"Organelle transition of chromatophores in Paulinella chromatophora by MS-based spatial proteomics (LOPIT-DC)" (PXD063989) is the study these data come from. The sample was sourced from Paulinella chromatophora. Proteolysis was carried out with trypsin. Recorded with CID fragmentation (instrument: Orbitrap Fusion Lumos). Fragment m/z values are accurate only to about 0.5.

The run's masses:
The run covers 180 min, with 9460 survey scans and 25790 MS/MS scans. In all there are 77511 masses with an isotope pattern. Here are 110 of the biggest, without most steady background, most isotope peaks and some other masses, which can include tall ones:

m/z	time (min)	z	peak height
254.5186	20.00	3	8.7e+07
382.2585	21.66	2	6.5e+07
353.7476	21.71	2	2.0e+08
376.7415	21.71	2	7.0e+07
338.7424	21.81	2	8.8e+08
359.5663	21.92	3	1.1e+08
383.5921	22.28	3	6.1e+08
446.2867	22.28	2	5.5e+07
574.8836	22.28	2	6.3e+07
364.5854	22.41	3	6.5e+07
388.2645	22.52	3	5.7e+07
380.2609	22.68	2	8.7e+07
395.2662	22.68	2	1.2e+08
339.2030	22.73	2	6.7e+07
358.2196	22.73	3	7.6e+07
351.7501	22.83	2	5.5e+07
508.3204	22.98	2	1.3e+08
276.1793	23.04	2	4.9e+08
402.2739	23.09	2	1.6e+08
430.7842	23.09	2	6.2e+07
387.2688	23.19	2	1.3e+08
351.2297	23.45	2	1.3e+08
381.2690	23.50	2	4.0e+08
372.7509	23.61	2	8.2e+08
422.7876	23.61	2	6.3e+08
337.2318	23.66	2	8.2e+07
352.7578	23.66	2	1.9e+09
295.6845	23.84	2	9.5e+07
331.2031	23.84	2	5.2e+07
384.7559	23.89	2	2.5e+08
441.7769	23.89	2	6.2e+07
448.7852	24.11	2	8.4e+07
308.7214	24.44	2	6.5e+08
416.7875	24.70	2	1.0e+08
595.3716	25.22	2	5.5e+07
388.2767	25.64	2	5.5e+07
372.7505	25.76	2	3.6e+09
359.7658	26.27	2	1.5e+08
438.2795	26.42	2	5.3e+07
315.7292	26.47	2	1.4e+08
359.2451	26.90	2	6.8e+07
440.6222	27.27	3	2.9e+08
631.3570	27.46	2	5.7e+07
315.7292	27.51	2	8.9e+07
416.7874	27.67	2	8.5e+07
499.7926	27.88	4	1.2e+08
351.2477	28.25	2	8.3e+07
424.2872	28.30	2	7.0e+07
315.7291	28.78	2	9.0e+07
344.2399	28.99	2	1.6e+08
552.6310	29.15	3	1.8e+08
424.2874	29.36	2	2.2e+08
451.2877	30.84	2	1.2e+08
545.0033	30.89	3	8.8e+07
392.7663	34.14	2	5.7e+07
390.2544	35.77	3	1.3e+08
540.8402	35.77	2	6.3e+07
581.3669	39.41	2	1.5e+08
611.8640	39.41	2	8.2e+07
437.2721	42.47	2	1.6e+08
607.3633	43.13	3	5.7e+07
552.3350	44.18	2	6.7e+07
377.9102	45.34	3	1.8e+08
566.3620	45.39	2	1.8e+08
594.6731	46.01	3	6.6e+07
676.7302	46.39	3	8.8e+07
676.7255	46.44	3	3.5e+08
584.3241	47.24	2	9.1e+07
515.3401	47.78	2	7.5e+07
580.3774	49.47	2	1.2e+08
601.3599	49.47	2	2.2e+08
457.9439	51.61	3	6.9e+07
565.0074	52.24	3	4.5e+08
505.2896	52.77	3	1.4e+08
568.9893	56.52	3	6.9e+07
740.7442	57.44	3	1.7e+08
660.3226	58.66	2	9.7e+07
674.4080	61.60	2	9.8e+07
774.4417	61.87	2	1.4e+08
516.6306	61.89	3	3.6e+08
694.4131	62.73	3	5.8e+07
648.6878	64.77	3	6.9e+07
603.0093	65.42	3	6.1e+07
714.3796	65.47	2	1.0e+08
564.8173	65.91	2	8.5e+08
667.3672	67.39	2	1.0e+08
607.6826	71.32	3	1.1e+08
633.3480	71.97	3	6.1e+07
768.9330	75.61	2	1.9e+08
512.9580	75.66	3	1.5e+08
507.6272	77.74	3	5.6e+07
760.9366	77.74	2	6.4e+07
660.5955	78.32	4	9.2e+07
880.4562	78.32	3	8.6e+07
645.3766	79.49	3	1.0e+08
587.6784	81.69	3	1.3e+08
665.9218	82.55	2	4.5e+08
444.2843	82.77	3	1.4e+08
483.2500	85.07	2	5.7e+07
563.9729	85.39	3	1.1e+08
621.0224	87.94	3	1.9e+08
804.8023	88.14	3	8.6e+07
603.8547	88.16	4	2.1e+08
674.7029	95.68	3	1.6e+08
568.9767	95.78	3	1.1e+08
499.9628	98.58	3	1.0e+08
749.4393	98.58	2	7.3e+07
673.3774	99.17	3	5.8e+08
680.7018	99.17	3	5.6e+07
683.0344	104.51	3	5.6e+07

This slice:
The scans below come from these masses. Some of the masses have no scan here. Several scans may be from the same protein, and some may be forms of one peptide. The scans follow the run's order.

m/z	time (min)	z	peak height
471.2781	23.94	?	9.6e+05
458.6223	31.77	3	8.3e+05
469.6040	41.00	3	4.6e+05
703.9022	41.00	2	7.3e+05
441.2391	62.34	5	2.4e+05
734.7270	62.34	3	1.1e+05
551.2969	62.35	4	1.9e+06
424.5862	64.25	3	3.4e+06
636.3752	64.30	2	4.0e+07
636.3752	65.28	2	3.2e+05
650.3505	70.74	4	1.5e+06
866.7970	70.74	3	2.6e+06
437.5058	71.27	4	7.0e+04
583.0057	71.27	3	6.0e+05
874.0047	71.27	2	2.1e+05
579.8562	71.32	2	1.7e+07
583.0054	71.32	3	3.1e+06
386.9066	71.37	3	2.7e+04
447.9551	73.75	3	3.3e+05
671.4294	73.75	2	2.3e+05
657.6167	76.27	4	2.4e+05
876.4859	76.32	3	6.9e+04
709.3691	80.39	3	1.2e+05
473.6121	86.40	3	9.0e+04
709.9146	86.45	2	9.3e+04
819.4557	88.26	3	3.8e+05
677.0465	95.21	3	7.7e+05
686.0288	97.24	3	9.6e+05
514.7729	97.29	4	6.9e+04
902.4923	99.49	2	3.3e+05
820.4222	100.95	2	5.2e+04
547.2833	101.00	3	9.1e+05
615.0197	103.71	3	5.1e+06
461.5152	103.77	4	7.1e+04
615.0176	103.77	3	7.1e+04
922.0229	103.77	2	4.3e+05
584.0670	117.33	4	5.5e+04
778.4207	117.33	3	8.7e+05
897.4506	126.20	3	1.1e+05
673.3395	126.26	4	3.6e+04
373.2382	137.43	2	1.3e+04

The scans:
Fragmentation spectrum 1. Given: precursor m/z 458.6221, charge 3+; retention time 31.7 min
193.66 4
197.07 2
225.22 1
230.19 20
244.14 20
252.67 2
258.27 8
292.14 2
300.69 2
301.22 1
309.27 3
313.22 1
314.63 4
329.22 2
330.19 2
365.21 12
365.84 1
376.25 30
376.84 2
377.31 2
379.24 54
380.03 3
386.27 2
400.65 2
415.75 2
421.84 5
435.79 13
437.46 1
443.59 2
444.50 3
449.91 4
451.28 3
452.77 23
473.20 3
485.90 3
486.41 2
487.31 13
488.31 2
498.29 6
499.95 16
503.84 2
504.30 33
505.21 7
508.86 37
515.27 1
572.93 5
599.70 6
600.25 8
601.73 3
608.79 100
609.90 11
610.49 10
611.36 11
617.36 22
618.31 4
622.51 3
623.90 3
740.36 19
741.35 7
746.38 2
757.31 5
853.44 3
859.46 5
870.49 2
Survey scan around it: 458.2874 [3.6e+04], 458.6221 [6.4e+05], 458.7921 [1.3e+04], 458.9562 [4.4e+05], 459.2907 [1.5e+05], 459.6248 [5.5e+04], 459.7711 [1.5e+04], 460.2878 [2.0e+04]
Identified fragments: y1 +K(+229.16) = 376.25, y2 +Q = 504.30, y3 +I = 617.36, y3^2+ = 309.27, y4 +E = 746.38, y5 +I = 859.46, b1^2+ +(+229.16)-R = 193.66, b2^2+ +E = 258.27, b4 +IE = 757.31, b4^2+ = 379.24, b5 +I = 870.49, b5^2+ = 435.79, b6^2+ +Q = 499.95, b2-NH3 = 498.29, b3-H2O = 610.49, b3-NH3 = 611.36, b4-NH3 = 740.36, y4-NH3^2+ or y4-H2O^2+ = 365.21, a2 or y2-NH3 = 487.31, a3 or y3-NH3 = 600.25, p-H2O^3+ = 452.77, y2 M+1 = 505.21, y3 M+1 = 618.31, b4-NH3 M+1 = 741.35
Peptide call: (+229.16)-REIEIQK(+229.16), 99%
Protein: ATP synthase subunit b', organellar chromatophore (atpF2, B1X3Y3, Paulinella chromatophora)

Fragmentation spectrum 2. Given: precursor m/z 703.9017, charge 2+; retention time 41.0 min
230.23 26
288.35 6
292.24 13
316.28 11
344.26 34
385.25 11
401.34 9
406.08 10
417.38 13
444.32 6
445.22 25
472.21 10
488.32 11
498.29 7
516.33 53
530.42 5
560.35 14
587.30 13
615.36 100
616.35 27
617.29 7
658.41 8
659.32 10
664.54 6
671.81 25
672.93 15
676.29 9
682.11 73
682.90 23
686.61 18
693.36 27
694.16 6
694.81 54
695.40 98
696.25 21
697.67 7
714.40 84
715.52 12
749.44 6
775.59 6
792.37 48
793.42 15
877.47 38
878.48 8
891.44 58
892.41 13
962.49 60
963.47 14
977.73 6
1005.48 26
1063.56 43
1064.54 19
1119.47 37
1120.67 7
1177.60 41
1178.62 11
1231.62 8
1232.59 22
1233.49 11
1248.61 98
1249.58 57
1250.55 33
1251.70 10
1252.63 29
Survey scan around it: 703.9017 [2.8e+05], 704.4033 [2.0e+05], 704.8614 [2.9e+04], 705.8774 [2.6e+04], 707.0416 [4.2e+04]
Identified fragments: y2 +IR = 288.35, y4 +QN = 530.42, y5 +Y = 693.36, y6 +V = 792.37, y7 +V = 891.44, y8 +A = 962.49, y9 +T = 1063.56, b1 +(+229.16)-N = 344.26, b2 +T = 445.22, b3 +A = 516.33, b4 +V = 615.36, b5 +V = 714.40, b6 +Y = 877.47, b7 +Q = 1005.48, b8 +N = 1119.47, b9 +I = 1232.59, y3-NH3 = 385.25, y5-NH3 = 676.29, b3-H2O = 498.29, a1 = 316.28, a2 = 417.38, a3 = 488.32, a4 = 587.30, p-H2O^2+ = 694.81, b4 M+1 = 616.35, y5 M+1 = 694.16, b5 M+1 = 715.52, y6 M+1 = 793.42, b6 M+1 = 878.48, y7 M+1 = 892.41, y8 M+1 = 963.47, y9 M+1 = 1064.54, b9 M+1 = 1233.49
Peptide call: (+229.16)-NTAVVYQNIR, 99%
Protein: Tyrosine binding protein (PCC_0264, B1X444, Paulinella chromatophora)

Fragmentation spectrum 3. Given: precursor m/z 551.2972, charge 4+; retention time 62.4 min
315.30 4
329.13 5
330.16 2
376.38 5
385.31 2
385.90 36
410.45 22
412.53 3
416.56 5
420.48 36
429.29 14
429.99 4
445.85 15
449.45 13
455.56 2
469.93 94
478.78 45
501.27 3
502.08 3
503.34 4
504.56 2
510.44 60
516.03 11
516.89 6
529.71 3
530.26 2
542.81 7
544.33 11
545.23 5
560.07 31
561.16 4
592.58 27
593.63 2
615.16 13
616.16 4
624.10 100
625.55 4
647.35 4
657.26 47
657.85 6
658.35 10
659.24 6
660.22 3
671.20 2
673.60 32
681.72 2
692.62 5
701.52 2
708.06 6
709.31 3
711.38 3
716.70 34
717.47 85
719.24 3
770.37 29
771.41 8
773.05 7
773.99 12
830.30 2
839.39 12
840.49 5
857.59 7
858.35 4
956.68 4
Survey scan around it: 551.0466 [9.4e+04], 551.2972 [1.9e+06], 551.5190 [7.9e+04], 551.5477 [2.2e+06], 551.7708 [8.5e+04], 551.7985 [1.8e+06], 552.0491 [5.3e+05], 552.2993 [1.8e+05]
Identified fragments: y7^2+ = 445.85, y8^2+ +E = 510.44, y9^2+ +V = 560.07, y10^2+ +Q = 624.10, y11^2+ +V = 673.60, y11^3+ = 449.45, y12^2+ +S = 716.70, y13^3+ +I = 516.03, b3 +(+229.16)-AGA = 429.29, b6 +DII = 770.37, b6^2+ = 385.90, b7 +S = 857.59, b10^2+ +VQV = 592.58, b7-H2O = 839.39, y6^2+ or y10-H2O^3+ = 410.45, b4 or y4-H2O = 544.33, b5 or b11^2+ = 657.26, b6 M+1 = 771.41, b7-H2O M+1 = 840.49
Peptide call: (+229.16)-AGADIISVQVEAC(+57.02)PHLHR, 99%
Protein: Ribulose-phosphate 3-epimerase (cfxE, B1X447, Paulinella chromatophora)

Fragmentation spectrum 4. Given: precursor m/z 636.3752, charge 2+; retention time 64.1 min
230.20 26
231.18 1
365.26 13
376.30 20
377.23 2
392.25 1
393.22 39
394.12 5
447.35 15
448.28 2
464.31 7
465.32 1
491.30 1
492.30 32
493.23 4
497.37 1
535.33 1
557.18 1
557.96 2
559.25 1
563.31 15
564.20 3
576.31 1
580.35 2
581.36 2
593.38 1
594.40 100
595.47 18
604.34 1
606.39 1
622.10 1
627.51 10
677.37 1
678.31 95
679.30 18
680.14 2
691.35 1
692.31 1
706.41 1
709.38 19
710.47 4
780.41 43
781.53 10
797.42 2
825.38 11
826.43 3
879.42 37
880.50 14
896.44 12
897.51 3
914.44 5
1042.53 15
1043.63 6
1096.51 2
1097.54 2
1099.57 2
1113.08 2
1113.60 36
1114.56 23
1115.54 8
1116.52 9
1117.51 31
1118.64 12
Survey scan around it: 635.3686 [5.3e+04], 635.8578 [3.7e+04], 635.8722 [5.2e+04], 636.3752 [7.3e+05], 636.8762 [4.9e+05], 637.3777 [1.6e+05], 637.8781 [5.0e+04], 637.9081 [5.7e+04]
Identified fragments: y1 +K(+229.16) = 376.30, y2 +A = 447.35, y3 +F = 594.40, y4 +D = 709.38, y5 +A = 780.41, y6 +V = 879.42, b1 +(+229.16)-Y = 393.22, b2 +V = 492.30, b3 +A = 563.31, b4 +D = 678.31, b5 +F = 825.38, b6 +A = 896.44, a1 = 365.26, a2 = 464.31, p-H2O^2+ = 627.51, y1 M+1 = 377.23, b1 M+1 = 394.12, y2 M+1 = 448.28, b2 M+1 = 493.23, b3 M+1 = 564.20, y3 M+1 = 595.47, b4 M+1 = 679.30, y4 M+1 = 710.47, y5 M+1 = 781.53, b5 M+1 = 826.43, y6 M+1 = 880.50, b6 M+1 = 897.51
Peptide call: (+229.16)-YVADFAK(+229.16), 99%
Protein: Ribulose-phosphate 3-epimerase (cfxE, B1X447, Paulinella chromatophora)

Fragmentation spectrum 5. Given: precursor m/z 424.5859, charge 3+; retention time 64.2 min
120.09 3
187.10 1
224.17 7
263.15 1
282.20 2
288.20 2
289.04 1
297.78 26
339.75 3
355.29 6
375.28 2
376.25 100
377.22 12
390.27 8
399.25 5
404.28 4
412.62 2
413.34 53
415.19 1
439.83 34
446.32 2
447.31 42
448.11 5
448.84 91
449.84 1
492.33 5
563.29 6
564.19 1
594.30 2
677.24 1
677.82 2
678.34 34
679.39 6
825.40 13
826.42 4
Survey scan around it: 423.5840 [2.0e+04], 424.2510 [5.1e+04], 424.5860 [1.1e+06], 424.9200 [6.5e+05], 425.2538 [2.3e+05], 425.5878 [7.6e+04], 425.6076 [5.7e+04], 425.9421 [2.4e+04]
The same neutral mass as scan 4, at another charge and at about the same time. Recurring here: scan 4's b2, b3, b4, b5, y1, y2 and y3.
Identified fragments: y1 +K(+229.16) = 376.25, y2 +A = 447.31, y2^2+ = 224.17, y3 +F = 594.30, y3^2+ = 297.78, y4^2+ +D = 355.29, b2 +(+229.16)-YV = 492.33, b3 +A = 563.29, b4 +D = 678.34, b4^2+ = 339.75, b5 +F = 825.40, b5^2+ = 413.34, b6^2+ +A = 448.84, b5-H2O^2+ = 404.28, b6-H2O^2+ = 439.83, imm. F = 120.09, y1 M+1 = 377.22, b3 M+1 = 564.19, b4 M+1 = 679.39, b5 M+1 = 826.42
Peptide call: (+229.16)-YVADFAK(+229.16), 99%
Protein: Ribulose-phosphate 3-epimerase (cfxE, B1X447, Paulinella chromatophora)

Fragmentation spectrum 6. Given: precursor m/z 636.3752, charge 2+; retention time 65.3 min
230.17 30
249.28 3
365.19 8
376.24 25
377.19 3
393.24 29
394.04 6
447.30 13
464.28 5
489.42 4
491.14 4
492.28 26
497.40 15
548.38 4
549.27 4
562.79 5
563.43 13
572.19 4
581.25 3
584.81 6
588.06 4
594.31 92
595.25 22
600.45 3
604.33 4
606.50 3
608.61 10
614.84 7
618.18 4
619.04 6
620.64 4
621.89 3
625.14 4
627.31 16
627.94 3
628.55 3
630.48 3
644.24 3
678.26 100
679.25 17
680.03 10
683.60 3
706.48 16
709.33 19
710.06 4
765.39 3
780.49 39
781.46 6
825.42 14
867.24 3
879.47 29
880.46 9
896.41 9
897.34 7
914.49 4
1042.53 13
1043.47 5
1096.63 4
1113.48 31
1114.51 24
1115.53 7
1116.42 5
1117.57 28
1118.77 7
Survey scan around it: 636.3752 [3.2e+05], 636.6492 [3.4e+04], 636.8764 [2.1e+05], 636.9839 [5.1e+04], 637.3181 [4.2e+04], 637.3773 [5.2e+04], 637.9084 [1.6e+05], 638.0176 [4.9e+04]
Same precursor as scan 4. The peaks in common include scan 4's b5, b6, y1, y2, y3, y4, y5 and y6.
Identified fragments: y1 +K(+229.16) = 376.24, y2 +A = 447.30, y3 +F = 594.31, y4 +D = 709.33, y5 +A = 780.49, y6 +V = 879.47, b1 +(+229.16)-Y = 393.24, b2 +V = 492.28, b3 +A = 563.43, b4 +D = 678.26, b5 +F = 825.42, b6 +A = 896.41, a1 = 365.19, a2 = 464.28, p-H2O^2+ = 627.31, y1 M+1 = 377.19, y3 M+1 = 595.25, b4 M+1 = 679.25, y5 M+1 = 781.46, y6 M+1 = 880.46, b6 M+1 = 897.34
Peptide call: (+229.16)-YVADFAK(+229.16), 99%
Protein: Ribulose-phosphate 3-epimerase (cfxE, B1X447, Paulinella chromatophora)

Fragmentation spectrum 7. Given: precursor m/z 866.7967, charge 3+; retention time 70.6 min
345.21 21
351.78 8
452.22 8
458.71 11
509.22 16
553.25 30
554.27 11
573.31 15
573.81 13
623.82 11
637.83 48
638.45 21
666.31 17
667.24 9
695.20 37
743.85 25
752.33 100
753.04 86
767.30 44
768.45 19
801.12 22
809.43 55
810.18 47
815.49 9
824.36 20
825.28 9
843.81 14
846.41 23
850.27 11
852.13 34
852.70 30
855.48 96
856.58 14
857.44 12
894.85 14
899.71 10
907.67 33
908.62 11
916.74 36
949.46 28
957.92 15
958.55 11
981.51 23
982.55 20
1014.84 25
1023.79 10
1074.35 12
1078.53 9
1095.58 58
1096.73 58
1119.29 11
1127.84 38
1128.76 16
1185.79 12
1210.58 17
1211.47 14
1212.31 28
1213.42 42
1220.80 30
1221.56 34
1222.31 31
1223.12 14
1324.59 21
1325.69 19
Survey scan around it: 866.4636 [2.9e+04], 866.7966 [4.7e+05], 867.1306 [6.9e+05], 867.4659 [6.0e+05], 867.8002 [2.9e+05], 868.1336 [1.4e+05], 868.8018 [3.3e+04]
Identified fragments: y3 +NYR = 452.22, y4 +T = 553.25, y5 +L = 666.31, y6 +T = 767.30, y8 +LT = 981.51, y9 +N = 1095.58, y10 +D = 1210.58, y11 +N = 1324.59, y16^2+ = 949.46, y17^2+ +K(+229.16) = 1127.84, b1 +(+229.16)-D = 345.21, b2^2+ +K(+229.16) = 351.78, b3 +L = 815.49, b4^2+ +T = 458.71, b5^2+ +T = 509.22, b6^2+ +Q = 573.31, b7^2+ +E = 637.83, b8^2+ +N = 695.20, b10^2+ +DN = 809.43, b12^2+ +LT = 916.74, b14^2+ +TL = 1023.79, b15^2+ +T = 1074.35, y9-NH3 = 1078.53, b12-H2O^2+ = 907.67, b9^2+ or y17^3+ = 752.33, y4 M+1 = 554.27, y5 M+1 = 667.24, y6 M+1 = 768.45, y10 M+1 = 1211.47, y11 M+1 = 1325.69
Peptide call: (+229.16)-DK(+229.16)LTTQENDNLTTLTNYR, 99%
Protein: Heat shock protein 90 (htpG, B1X3U9, Paulinella chromatophora)

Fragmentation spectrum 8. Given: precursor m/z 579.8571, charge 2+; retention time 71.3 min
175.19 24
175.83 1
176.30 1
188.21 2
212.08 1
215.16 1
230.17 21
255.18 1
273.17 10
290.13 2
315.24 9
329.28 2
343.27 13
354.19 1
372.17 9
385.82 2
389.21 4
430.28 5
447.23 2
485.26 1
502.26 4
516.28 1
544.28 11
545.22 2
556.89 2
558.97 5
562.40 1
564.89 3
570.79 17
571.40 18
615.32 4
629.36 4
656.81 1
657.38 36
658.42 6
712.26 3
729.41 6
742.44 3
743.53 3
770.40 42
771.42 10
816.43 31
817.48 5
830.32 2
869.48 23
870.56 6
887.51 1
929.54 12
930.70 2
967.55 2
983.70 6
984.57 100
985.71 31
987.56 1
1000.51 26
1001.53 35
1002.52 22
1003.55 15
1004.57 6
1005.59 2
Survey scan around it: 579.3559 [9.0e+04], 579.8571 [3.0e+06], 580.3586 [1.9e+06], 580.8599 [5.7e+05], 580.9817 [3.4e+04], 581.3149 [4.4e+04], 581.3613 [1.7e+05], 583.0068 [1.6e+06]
Identified fragments: y1 +R = 175.19, y2 +D = 290.13, y3 +V = 389.21, y4 +I = 502.26, y5 +L = 615.32, y6 +N = 729.41, y7 +S = 816.43, b1 +(+229.16)-L = 343.27, b2 +S = 430.28, b3 +N = 544.28, b4 +L = 657.38, b5 +I = 770.40, b6 +V = 869.48, b7 +D = 984.57, y2-NH3 = 273.17, y3-NH3 = 372.17, b7-NH3 = 967.55, a1 = 315.24, a3 = 516.28, a4 = 629.36, a5 = 742.44, p-H2O^2+ = 570.79, b3 M+1 = 545.22, b4 M+1 = 658.42, b5 M+1 = 771.42, y7 M+1 = 817.48, b6 M+1 = 870.56, b7 M+1 = 985.71
Peptide call: (+229.16)-LSNLIVDR, 99%
Protein: ATP synthase subunit b', organellar chromatophore (atpF2, B1X3Y3, Paulinella chromatophora)

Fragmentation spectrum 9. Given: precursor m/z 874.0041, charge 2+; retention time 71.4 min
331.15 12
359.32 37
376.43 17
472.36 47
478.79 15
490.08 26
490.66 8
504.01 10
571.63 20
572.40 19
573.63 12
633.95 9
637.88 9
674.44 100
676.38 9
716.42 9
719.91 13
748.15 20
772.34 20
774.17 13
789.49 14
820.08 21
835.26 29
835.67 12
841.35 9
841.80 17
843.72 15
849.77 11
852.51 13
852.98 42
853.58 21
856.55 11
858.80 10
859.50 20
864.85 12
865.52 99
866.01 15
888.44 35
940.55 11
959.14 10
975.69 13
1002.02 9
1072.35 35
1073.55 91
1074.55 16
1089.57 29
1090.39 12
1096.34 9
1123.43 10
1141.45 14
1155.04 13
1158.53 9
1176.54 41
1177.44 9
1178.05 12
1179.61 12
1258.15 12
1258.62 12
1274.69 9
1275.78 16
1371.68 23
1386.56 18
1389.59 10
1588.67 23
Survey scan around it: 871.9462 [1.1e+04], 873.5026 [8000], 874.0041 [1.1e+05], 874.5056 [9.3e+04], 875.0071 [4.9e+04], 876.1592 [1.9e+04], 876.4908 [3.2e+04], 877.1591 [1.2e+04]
Identified fragments: y1 +K(+229.16) = 376.43, y2 +N = 490.08, y4 +AI = 674.44, y5 +D = 789.49, y6 +V = 888.44, y7 +S = 975.69, y8 +N = 1089.57, y9 +S = 1176.54, y10 +V = 1275.78, b1 +(+229.16)-E = 359.32, b2 +L = 472.36, b5 +VSN = 772.34, b6 +S = 859.50, b8 +VD = 1073.55, b11 +AIN = 1371.68, y9-H2O = 1158.53, y10-NH3 = 1258.62, b6-H2O = 841.35, b7-H2O = 940.55, a1 = 331.15, p-H2O^2+ = 864.85, b8 M+1 = 1074.55, y8 M+1 = 1090.39, y9 M+1 = 1177.44
Peptide call: (+229.16)-ELVSNSVDAINK(+229.16), 99%
Protein: Heat shock protein 90 (htpG, B1X3U9, Paulinella chromatophora)

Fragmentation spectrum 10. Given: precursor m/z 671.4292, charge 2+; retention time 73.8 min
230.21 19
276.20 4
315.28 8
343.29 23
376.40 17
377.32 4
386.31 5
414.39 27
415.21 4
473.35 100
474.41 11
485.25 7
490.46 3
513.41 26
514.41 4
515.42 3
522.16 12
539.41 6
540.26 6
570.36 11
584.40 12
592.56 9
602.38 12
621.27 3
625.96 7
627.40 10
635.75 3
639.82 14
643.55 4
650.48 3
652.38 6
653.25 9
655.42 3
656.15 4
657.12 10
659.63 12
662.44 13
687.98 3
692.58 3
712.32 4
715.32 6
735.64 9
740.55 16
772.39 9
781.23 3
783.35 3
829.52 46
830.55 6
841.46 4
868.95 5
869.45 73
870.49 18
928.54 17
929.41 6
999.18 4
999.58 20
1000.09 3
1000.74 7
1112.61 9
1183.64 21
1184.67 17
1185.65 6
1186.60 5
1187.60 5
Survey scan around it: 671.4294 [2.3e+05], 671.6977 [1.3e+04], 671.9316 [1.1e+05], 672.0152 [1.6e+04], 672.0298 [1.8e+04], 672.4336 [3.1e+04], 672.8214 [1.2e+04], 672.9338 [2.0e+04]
Identified fragments: y1 +K(+229.16) = 376.40, y2 +P = 473.35, y3 +E = 602.38, y5 +GL = 772.39, y6 +G = 829.52, y7 +V = 928.54, y8 +A = 999.58, b1 +(+229.16)-L = 343.29, b2 +A = 414.39, b3 +V = 513.41, b4 +G = 570.36, b5 +G = 627.40, b6 +L = 740.55, b7 +E = 869.45, y3-H2O = 584.40, a1 = 315.28, a2 = 386.31, p-H2O^2+ = 662.44, y1 M+1 = 377.32, b2 M+1 = 415.21, y2 M+1 = 474.41, b3 M+1 = 514.41, y6 M+1 = 830.55, b7 M+1 = 870.49, y7 M+1 = 929.41
Peptide call: (+229.16)-LAVGGLEPK(+229.16), 99%
Protein: Heat shock protein 90 (htpG, B1X3U9, Paulinella chromatophora)

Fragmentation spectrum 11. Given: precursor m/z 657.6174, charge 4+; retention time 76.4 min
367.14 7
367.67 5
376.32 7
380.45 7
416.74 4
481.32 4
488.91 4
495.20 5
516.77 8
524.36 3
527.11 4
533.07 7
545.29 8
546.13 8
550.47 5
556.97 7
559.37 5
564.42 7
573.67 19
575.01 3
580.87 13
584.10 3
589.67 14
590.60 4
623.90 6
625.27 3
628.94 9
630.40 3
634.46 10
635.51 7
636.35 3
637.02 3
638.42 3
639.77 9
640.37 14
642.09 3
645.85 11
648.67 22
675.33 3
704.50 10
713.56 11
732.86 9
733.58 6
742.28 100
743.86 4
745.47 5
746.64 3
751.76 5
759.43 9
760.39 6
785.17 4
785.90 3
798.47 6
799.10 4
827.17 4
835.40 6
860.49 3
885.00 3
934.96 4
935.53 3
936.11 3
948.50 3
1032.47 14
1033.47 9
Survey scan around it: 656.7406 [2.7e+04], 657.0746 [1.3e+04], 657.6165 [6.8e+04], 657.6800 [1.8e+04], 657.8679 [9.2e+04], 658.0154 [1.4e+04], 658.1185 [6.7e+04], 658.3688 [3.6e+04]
Identified fragments: y1 +K(+229.16) = 376.32, y2 +K(+229.16) = 733.58, y7^2+ = 639.77, y8^2+ +M(+15.99) = 713.56, y9^2+ +G = 742.28, y10^2+ +I = 798.47, b3 +(+229.16)-TLT = 545.29, b5 +IS = 745.47, b6 +D = 860.49, b8 +N(+0.98)G = 1032.47, b9^2+ +I = 573.67, y9-H2O^2+ = 732.86, b8 M+1 = 1033.47
Peptide call: (+229.16)-TLTISDN(+0.98)GIGM(+15.99)TSEEVK(+229.16)K(+229.16), 90%
Protein: Heat shock protein 90 (htpG, B1X3U9, Paulinella chromatophora)

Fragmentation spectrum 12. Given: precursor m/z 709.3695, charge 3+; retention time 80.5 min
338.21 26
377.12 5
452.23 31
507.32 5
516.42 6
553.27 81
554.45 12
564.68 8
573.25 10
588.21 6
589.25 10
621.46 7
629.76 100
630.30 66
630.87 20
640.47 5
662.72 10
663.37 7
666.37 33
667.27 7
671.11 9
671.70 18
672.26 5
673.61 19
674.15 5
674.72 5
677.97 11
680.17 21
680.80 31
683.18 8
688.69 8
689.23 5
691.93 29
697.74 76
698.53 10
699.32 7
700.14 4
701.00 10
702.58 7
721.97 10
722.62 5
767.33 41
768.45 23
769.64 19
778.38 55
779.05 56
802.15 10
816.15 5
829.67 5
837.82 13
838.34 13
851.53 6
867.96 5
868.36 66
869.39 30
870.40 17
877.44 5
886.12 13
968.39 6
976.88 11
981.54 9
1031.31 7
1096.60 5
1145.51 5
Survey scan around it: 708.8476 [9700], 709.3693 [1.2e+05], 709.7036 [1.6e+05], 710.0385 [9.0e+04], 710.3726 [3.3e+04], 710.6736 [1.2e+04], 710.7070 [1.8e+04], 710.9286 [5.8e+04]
Against scan 7, the neutral mass is about 472.28 Da lighter. Shared peaks include that scan's y3, y4, y5, y6 and y8. Moved by the same mass, divided by the ion's charge: that scan's b10^2+ to 573.25 (b8^2+ here), b12^2+ to 680.80 (b10^2+ here), b15^2+ to 837.82 (b13^2+ here).
Identified fragments: y2 +YR = 338.21, y3 +N = 452.23, y4 +T = 553.27, y5 +L = 666.37, y6 +T = 767.33, y7 +T = 868.36, y8 +L = 981.54, y11^2+ +NDN = 662.72, b8 = 1145.51, b8^2+ = 573.25, b9^2+ +L = 629.76, b10^2+ +T = 680.80, b13^2+ +TLT = 837.82, b15^2+ +NY = 976.88, b11-H2O^2+ = 721.97, b12-H2O^2+ = 778.38, b14-H2O^2+ = 886.12, y4 M+1 = 554.45, y5 M+1 = 667.27, y6 M+1 = 768.45, y7 M+1 = 869.39
Peptide call: (+229.16)-LTTQENDNLTTLTNYR, 99%
Protein: Heat shock protein 90 (htpG, B1X3U9, Paulinella chromatophora)

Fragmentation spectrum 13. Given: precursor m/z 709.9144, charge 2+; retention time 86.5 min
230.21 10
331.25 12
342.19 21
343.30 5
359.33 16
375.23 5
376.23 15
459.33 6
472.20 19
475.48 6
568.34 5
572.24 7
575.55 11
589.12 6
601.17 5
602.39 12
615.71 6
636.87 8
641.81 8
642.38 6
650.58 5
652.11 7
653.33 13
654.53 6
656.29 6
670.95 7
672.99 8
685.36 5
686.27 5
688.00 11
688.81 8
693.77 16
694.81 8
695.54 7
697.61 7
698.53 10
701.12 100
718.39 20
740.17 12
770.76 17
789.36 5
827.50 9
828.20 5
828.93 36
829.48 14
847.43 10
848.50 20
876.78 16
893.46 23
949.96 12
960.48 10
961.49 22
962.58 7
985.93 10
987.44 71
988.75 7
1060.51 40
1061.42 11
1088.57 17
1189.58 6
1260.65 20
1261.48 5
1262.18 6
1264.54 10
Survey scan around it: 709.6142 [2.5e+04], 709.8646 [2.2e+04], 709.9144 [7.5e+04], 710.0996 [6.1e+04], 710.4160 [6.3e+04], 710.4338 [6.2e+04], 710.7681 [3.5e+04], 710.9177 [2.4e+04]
Identified fragments: y3 +PSR = 359.33, y6 +FIV = 718.39, y7 +E = 847.43, y8 +L = 960.48, y9 +Q = 1088.57, b1 +(+229.16)-T = 331.25, b2 +Q = 459.33, b3 +L = 572.24, b5 +EF = 848.50, b6 +I = 961.49, b7 +V = 1060.51, y3-NH3 = 342.19, y7-H2O = 829.48, p-H2O^2+ = 701.12, b6 M+1 = 962.58, b7 M+1 = 1061.42
Peptide call: (+229.16)-TQLEFIVPSR, 99%
Protein: Tyrosine binding protein (PCC_0264, B1X444, Paulinella chromatophora)

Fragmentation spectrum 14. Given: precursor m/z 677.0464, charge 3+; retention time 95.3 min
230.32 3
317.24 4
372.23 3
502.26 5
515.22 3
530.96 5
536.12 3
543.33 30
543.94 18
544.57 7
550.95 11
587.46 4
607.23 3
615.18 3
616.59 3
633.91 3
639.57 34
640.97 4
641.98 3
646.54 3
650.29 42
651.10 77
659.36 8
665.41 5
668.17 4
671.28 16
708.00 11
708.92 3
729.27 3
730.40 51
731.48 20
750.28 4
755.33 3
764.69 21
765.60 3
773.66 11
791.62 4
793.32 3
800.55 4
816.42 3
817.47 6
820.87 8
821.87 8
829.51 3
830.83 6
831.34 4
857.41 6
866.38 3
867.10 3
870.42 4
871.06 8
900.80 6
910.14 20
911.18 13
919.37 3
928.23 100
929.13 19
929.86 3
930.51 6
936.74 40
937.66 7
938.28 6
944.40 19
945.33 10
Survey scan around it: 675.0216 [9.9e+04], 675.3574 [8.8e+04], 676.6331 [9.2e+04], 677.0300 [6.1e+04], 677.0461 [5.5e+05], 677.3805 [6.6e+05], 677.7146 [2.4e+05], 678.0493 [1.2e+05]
Relative to scan 8, this peptide measures about 870.42 Da heavier. Recurring here: that scan's y4, y6 and y7.
Identified fragments: y4 = 502.26, y6 +NL = 729.27, y7 +S = 816.42, y9^2+ +RL = 543.33, y11^2+ +VD = 650.29, y14^2+ +QGD = 800.55, b1 +(+229.16)-S = 317.24, b5 = 730.40, b6 +V = 829.51, b7 +D = 944.40, b8^2+ +R = 550.95, b9^2+ +L = 607.23, b10^2+ +S = 651.10, b12^2+ +NL = 764.69, b13^2+ +I = 820.87, b14^2+ +V = 870.42, b15^2+ +D = 928.23, y12^2+ or b11^2+ = 708.00, p-H2O^3+ = 671.28, b5 M+1 = 731.48, b7 M+1 = 945.33
Peptide call: (+229.16)-SLQGDVDRLSNLIVDR, 99%
Protein: ATP synthase subunit b', organellar chromatophore (atpF2, B1X3Y3, Paulinella chromatophora)

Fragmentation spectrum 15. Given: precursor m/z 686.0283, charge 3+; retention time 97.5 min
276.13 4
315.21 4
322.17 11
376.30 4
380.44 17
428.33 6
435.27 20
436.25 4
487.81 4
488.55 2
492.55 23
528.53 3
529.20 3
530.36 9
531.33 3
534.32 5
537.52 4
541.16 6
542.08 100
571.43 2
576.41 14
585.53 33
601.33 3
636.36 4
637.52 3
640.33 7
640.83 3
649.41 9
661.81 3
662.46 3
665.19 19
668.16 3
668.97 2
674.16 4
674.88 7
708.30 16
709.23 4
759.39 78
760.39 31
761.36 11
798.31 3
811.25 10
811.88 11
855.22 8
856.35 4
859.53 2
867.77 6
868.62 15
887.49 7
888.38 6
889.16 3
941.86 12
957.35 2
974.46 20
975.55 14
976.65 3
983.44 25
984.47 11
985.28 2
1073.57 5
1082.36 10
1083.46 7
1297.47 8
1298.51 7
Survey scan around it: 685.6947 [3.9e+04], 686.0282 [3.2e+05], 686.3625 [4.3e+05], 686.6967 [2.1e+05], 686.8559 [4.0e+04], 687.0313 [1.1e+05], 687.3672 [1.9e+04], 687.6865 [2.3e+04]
Identified fragments: y2 +FR = 322.17, y3 +I = 435.27, y4 +V = 534.32, y5 +Q = 662.46, y6 +P = 759.39, y6^2+ = 380.44, y7 +Q = 887.49, y8 +S = 974.46, y8^2+ = 487.81, y9 +V = 1073.57, y10^2+ +Q = 601.33, y11^2+ +F = 674.88, b4 = 708.30, b5 +F = 855.22, b6 +Q = 983.44, b7 +V = 1082.36, b7^2+ = 542.08, b8^2+ +S = 585.53, b9 +Q = 1297.47, b9^2+ = 649.41, b12^2+ +PQV = 811.25, b14^2+ +IF = 941.86, b8-H2O^2+ = 576.41, b9-H2O^2+ = 640.33, y3 M+1 = 436.25, b4 M+1 = 709.23, y6 M+1 = 760.39, b5 M+1 = 856.35, y8 M+1 = 975.55, b6 M+1 = 984.47, b7 M+1 = 1083.46, b9 M+1 = 1298.51
Peptide call: (+229.16)-EGYEFQVSQPQVIFR, 99%
Protein: Tyrosine binding protein (PCC_0264, B1X444, Paulinella chromatophora)

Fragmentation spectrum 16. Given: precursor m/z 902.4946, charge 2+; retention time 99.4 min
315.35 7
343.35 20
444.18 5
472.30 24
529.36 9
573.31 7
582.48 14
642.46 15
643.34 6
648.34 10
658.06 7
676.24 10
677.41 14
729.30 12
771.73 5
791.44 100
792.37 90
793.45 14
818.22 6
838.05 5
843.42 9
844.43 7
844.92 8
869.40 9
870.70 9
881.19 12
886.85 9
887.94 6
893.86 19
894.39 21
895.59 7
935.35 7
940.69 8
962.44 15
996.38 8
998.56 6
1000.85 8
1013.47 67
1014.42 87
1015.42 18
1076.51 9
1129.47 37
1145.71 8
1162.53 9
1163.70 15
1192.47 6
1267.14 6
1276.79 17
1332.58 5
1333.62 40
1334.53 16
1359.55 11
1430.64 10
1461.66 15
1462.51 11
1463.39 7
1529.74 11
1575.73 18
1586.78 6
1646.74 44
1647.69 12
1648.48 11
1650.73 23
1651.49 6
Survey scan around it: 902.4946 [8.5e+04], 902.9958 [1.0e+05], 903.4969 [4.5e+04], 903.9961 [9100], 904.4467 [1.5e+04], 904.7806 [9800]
Identified fragments: y6 = 642.46, y7 +S = 729.30, y8 +N = 843.42, y10 +LG = 1013.47, y13 +GFD = 1332.58, y14 +E = 1461.66, b1 +(+229.16)-L = 343.35, b2 +E = 472.30, b3 +G = 529.36, b4 +F = 676.24, b5 +D = 791.44, b9 = 1162.53, b9-NH3 = 1145.71, a1 = 315.35, a2 = 444.18, a4 = 648.34, p-NH3^2+ = 894.39, y6 M+1 = 643.34, y14 M+1 = 1462.51
Peptide call: (+229.16)-LEGFDLGNSPVAVTR, 99%
Protein: 2-phosphosulfolactate phosphatase (PCC_0693, B1X591, Paulinella chromatophora)

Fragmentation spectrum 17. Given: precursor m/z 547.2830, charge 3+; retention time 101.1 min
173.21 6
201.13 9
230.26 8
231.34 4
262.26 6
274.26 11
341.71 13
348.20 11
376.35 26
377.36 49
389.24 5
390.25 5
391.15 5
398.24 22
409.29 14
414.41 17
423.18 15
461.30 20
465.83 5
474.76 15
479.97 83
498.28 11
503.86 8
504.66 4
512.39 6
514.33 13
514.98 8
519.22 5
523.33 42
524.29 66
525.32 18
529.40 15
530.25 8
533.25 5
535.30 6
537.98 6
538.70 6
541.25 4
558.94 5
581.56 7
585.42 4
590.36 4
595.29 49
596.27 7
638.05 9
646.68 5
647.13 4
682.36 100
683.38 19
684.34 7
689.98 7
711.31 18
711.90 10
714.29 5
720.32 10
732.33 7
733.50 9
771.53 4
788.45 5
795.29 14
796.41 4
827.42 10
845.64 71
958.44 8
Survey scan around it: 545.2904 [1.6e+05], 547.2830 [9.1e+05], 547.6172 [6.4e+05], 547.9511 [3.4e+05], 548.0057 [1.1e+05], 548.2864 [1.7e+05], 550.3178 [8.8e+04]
Identified fragments: y2 +SR = 262.26, y3 +F = 409.29, y4 +D = 524.29, y5 +A = 595.29, y6 +S = 682.36, y6^2+ = 341.71, y7^2+ +L = 398.24, y9^2+ +SI = 498.28, y11^2+ +SP = 590.36, y12^2+ +I = 647.13, y13^2+ +M(+15.99) = 720.32, b2 +SL = 201.13, b3 +M(+15.99) = 348.20, b4 +I = 461.30, b7 +SPS = 732.33, b8 +I = 845.64, b8^2+ = 423.18, b9 +L = 958.44, b9^2+ = 479.97, b10^2+ +S = 523.33, b11^2+ +A = 558.94, b13^2+ +DF = 689.98, b14^2+ +S = 733.50, y7-H2O^2+ = 389.24, y12-H2O^2+ = 638.05, b8-H2O^2+ = 414.41, b10-H2O^2+ = 514.33, a2 = 173.21, y4 M+1 = 525.32, y5 M+1 = 596.27, y6 M+1 = 683.38
Peptide call: SLM(+15.99)ISPSILSADFSR, 99%
Protein: Ribulose-phosphate 3-epimerase (cfxE, B1X447, Paulinella chromatophora)

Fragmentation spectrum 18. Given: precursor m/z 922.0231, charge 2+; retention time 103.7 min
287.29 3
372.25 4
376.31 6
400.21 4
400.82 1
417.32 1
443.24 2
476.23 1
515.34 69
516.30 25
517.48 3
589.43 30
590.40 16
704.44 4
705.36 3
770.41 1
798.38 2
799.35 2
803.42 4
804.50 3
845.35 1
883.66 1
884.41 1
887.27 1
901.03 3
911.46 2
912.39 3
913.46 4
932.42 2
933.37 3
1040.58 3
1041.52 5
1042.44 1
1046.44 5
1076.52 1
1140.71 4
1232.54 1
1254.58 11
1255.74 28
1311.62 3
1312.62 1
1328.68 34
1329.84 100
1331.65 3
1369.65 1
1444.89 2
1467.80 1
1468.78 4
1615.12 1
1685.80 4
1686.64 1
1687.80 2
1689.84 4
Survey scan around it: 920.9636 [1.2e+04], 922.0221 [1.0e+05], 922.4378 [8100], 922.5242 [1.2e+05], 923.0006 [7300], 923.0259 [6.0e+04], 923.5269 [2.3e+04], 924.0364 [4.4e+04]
Identified fragments: y1 +K(+229.16) = 376.31, y4 +GGV = 589.43, y5 +D = 704.44, y6 +V = 803.42, y10 = 1328.68, b1 +(+229.16)-G = 287.29, b2 +L = 400.21, b3 +D = 515.34, b5 +PW = 798.38, b6 +I = 911.46, b7 +E = 1040.58, b9 +VD = 1254.58, b10 +G = 1311.62, b12 +GV = 1467.80, a2 = 372.25, b3 M+1 = 516.30, b10 M+1 = 1312.62
Peptide call: (+229.16)-GLDPWIEVDGGVK(+229.16), 99%
Protein: Ribulose-phosphate 3-epimerase (cfxE, B1X447, Paulinella chromatophora)

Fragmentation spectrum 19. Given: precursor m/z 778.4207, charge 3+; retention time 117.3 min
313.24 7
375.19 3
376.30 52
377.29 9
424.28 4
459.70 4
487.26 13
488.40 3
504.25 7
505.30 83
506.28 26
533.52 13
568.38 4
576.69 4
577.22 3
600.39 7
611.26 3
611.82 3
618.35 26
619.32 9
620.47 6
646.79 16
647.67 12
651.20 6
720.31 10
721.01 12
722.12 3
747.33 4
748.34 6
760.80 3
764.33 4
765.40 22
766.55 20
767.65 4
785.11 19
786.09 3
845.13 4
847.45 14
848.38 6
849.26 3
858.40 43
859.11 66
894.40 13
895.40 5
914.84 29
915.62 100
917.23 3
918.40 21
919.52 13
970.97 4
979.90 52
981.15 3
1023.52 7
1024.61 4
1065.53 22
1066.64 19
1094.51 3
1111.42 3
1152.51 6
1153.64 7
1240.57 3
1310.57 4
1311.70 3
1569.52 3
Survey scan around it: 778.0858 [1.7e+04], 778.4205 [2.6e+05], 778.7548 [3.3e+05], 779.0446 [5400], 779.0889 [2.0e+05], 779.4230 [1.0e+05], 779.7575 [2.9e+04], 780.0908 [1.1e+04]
Identified fragments: y1 +K(+229.16) = 376.30, y2 +E = 505.30, y3 +L = 618.35, y4 +F = 765.40, y5 +E = 894.40, y6 +E = 1023.52, y7 +A = 1094.51, b4 = 748.34, b5 +V = 847.45, b6 +A = 918.40, b7 +F = 1065.53, b7^2+ = 533.52, b8 +S = 1152.51, b8^2+ = 576.69, b10 +SA = 1310.57, b11^2+ +E = 720.31, b12^2+ +E = 785.11, b13^2+ +F = 858.40, b15^2+ +LE = 979.90, y2-H2O = 487.26, y3-H2O = 600.39, y4-H2O = 747.33, b9-H2O^2+ = 611.26, b10-H2O^2+ = 646.79, b14^2+ or y14^2+ = 914.84, y1 M+1 = 377.29, y2-H2O M+1 = 488.40, y3 M+1 = 619.32, y5 M+1 = 895.40, b6 M+1 = 919.52, y6 M+1 = 1024.61, b10 M+1 = 1311.70
Peptide call: (+229.16)-YINQVAFSSAEEFLEK(+229.16), 99%
Protein: Heat shock protein 90 (htpG, B1X3U9, Paulinella chromatophora)

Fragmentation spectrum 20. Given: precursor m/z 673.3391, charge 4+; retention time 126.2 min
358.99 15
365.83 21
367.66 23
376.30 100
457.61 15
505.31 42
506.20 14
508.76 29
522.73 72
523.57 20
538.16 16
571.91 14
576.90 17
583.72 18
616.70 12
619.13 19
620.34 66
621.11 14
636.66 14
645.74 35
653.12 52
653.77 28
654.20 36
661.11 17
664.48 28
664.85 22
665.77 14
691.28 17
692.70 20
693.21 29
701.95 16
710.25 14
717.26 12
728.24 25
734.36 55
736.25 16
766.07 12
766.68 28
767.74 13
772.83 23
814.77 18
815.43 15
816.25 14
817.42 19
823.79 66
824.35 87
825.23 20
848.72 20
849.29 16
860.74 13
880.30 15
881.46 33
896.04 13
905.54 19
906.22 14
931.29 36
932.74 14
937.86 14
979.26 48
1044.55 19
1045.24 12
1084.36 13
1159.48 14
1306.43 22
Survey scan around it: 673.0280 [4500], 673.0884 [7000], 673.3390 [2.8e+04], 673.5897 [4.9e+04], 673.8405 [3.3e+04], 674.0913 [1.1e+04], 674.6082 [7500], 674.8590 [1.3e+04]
Identified fragments: y1 +K(+229.16) = 376.30, y2 +E = 505.31, y3 +D = 620.34, y4 +N = 734.36, y4^2+ = 367.66, y5 +F = 881.46, y9^2+ = 692.70, y10^2+ +F = 766.68, y11^2+ +D = 824.35, y12^2+ +I = 880.30, y15^2+ +QSN = 1045.24, b6 = 817.42, b8 +NI = 1044.55, b8^2+ = 522.73, b9 +D = 1159.48, b10^2+ +F = 653.77, b14^2+ = 905.54, b15^2+ +F = 979.26, y2 M+1 = 506.20
Peptide call: (+229.16)-SIGDQSNIDFFQDLFNDEK(+229.16), 99%
Protein: Bacterioferritin (bfr, A6YIN5, Paulinella chromatophora)

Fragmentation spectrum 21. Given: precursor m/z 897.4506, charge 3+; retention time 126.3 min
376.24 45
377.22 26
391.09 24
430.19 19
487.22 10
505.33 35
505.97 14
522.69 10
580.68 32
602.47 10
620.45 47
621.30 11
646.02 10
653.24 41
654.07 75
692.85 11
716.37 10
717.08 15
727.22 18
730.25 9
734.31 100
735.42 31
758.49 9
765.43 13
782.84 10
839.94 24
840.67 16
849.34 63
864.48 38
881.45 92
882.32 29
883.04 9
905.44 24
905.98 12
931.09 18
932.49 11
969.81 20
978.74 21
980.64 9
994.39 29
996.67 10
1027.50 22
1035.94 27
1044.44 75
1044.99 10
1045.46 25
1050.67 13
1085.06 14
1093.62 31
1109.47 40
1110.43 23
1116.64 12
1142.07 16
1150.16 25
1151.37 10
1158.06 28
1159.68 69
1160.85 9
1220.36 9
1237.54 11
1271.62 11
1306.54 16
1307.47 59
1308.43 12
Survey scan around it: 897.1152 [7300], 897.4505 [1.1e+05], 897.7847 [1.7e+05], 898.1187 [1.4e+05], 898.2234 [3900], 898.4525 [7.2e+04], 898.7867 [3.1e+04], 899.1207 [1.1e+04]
The same neutral mass as scan 20, in a different charge state and at about the same time. Recurring here: scan 20's b14^2+, y1, y2, y3, y4, y5, y9^2+ and y15^2+.
Identified fragments: y1 +K(+229.16) = 376.24, y2 +E = 505.33, y3 +D = 620.45, y4 +N = 734.31, y5 +F = 881.45, y6 +L = 994.39, y7 +D = 1109.47, y8 +Q = 1237.54, y9^2+ +F = 692.85, y15^2+ = 1044.99, b2 +(+229.16)-SI = 430.19, b3 +G = 487.22, b5 +DQ = 730.25, b8 +SNI = 1044.44, b9 +D = 1159.68, b9^2+ = 580.68, b10 +F = 1306.54, b10^2+ = 654.07, b11^2+ +F = 727.22, b13^2+ +QD = 849.34, b14^2+ +L = 905.44, b17^2+ +FND = 1093.62, b18^2+ +E = 1158.06, y4-H2O = 716.37, b13-H2O^2+ = 839.94, b16^2+ or y15-H2O^2+ = 1035.94, y3 M+1 = 621.30, y4 M+1 = 735.42, y5 M+1 = 882.32, y7 M+1 = 1110.43, b9 M+1 = 1160.85
Peptide call: (+229.16)-SIGDQSNIDFFQDLFNDEK(+229.16), 99%
Protein: Bacterioferritin (bfr, A6YIN5, Paulinella chromatophora)

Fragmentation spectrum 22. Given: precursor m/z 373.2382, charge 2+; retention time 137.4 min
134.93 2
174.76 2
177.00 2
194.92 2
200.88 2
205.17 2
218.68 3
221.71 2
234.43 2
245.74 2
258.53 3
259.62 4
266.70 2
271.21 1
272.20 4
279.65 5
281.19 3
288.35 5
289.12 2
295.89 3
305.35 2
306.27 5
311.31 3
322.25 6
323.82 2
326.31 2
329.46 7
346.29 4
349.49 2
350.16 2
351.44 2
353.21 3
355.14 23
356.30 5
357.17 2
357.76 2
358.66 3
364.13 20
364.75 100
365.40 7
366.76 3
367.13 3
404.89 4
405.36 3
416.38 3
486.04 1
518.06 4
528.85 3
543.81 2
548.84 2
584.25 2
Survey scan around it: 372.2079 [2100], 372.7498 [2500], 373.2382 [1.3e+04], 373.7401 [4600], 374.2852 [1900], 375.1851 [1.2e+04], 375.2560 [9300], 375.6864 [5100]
Identified fragments: nothing assigned
Peptide call: none found

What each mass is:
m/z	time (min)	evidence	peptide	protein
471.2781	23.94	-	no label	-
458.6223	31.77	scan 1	(+229.16)-REIEIQK(+229.16)	atpF2
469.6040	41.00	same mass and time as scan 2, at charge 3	(+229.16)-NTAVVYQNIR	Tyrosine binding protein (B1X444)
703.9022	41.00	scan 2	(+229.16)-NTAVVYQNIR	Tyrosine binding protein (B1X444)
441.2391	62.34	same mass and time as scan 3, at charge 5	(+229.16)-AGADIISVQVEAC(+57.02)PHLHR	cfxE
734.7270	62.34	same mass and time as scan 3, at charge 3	(+229.16)-AGADIISVQVEAC(+57.02)PHLHR	cfxE
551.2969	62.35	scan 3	(+229.16)-AGADIISVQVEAC(+57.02)PHLHR	cfxE
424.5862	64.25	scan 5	(+229.16)-YVADFAK(+229.16)	cfxE
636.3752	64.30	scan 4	(+229.16)-YVADFAK(+229.16)	cfxE
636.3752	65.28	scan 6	(+229.16)-YVADFAK(+229.16)	cfxE
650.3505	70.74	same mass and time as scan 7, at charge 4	(+229.16)-DK(+229.16)LTTQENDNLTTLTNYR	htpG
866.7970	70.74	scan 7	(+229.16)-DK(+229.16)LTTQENDNLTTLTNYR	htpG
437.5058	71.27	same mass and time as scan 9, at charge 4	(+229.16)-ELVSNSVDAINK(+229.16)	htpG
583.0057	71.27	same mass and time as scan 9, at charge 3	(+229.16)-ELVSNSVDAINK(+229.16)	htpG
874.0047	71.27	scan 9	(+229.16)-ELVSNSVDAINK(+229.16)	htpG
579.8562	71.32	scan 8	(+229.16)-LSNLIVDR	atpF2
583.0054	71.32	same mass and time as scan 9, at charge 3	(+229.16)-ELVSNSVDAINK(+229.16)	htpG
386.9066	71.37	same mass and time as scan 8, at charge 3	(+229.16)-LSNLIVDR	atpF2
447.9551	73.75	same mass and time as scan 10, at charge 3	(+229.16)-LAVGGLEPK(+229.16)	htpG
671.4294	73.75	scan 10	(+229.16)-LAVGGLEPK(+229.16)	htpG
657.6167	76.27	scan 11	(+229.16)-TLTISDN(+0.98)GIGM(+15.99)TSEEVK(+229.16)K(+229.16)	htpG
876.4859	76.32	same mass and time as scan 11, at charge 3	(+229.16)-TLTISDN(+0.98)GIGM(+15.99)TSEEVK(+229.16)K(+229.16)	htpG
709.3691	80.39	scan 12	(+229.16)-LTTQENDNLTTLTNYR	htpG
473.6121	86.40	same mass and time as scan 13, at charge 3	(+229.16)-TQLEFIVPSR	Tyrosine binding protein (B1X444)
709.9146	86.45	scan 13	(+229.16)-TQLEFIVPSR	Tyrosine binding protein (B1X444)
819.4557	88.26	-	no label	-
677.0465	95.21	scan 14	(+229.16)-SLQGDVDRLSNLIVDR	atpF2
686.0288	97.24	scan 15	(+229.16)-EGYEFQVSQPQVIFR	Tyrosine binding protein (B1X444)
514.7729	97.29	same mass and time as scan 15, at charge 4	(+229.16)-EGYEFQVSQPQVIFR	Tyrosine binding protein (B1X444)
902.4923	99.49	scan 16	(+229.16)-LEGFDLGNSPVAVTR	2-phosphosulfolactate phosphatase (B1X591)
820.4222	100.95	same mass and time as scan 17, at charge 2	SLM(+15.99)ISPSILSADFSR	cfxE
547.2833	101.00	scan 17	SLM(+15.99)ISPSILSADFSR	cfxE
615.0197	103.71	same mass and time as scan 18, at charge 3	(+229.16)-GLDPWIEVDGGVK(+229.16)	cfxE
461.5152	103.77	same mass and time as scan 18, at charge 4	(+229.16)-GLDPWIEVDGGVK(+229.16)	cfxE
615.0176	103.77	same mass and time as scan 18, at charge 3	(+229.16)-GLDPWIEVDGGVK(+229.16)	cfxE
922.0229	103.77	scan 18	(+229.16)-GLDPWIEVDGGVK(+229.16)	cfxE
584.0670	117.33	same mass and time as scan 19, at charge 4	(+229.16)-YINQVAFSSAEEFLEK(+229.16)	htpG
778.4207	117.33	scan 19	(+229.16)-YINQVAFSSAEEFLEK(+229.16)	htpG
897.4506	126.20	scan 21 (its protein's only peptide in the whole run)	(+229.16)-SIGDQSNIDFFQDLFNDEK(+229.16)	bfr (rests on one peptide)
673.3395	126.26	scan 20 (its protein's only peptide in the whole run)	(+229.16)-SIGDQSNIDFFQDLFNDEK(+229.16)	bfr (rests on one peptide)
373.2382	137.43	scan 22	no label	-

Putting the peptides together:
- Scans 1, 8 and 14: 3 peptides of ATP synthase subunit b', organellar chromatophore (atpF2, B1X3Y3, Paulinella chromatophora). These scans cover residues 124-130 and 136-151 of its 156 residues.
- Scans 2, 13 and 15: 3 peptides of Tyrosine binding protein (PCC_0264, B1X444, Paulinella chromatophora). These scans cover residues 65-74, 381-395 and 442-451 of its 602 residues.
- Scans 3, 4, 5, 6, 17 and 18: 4 peptides of Ribulose-phosphate 3-epimerase (cfxE, B1X447, Paulinella chromatophora). These scans cover residues 5-19, 78-102 and 170-182 of its 222 residues.
- Scans 7, 9, 10, 11, 12 and 19: 6 peptides of Heat shock protein 90 (htpG, B1X3U9, Paulinella chromatophora). These scans cover residues 34-45, 73-106, 391-408 and 601-609 of its 630 residues.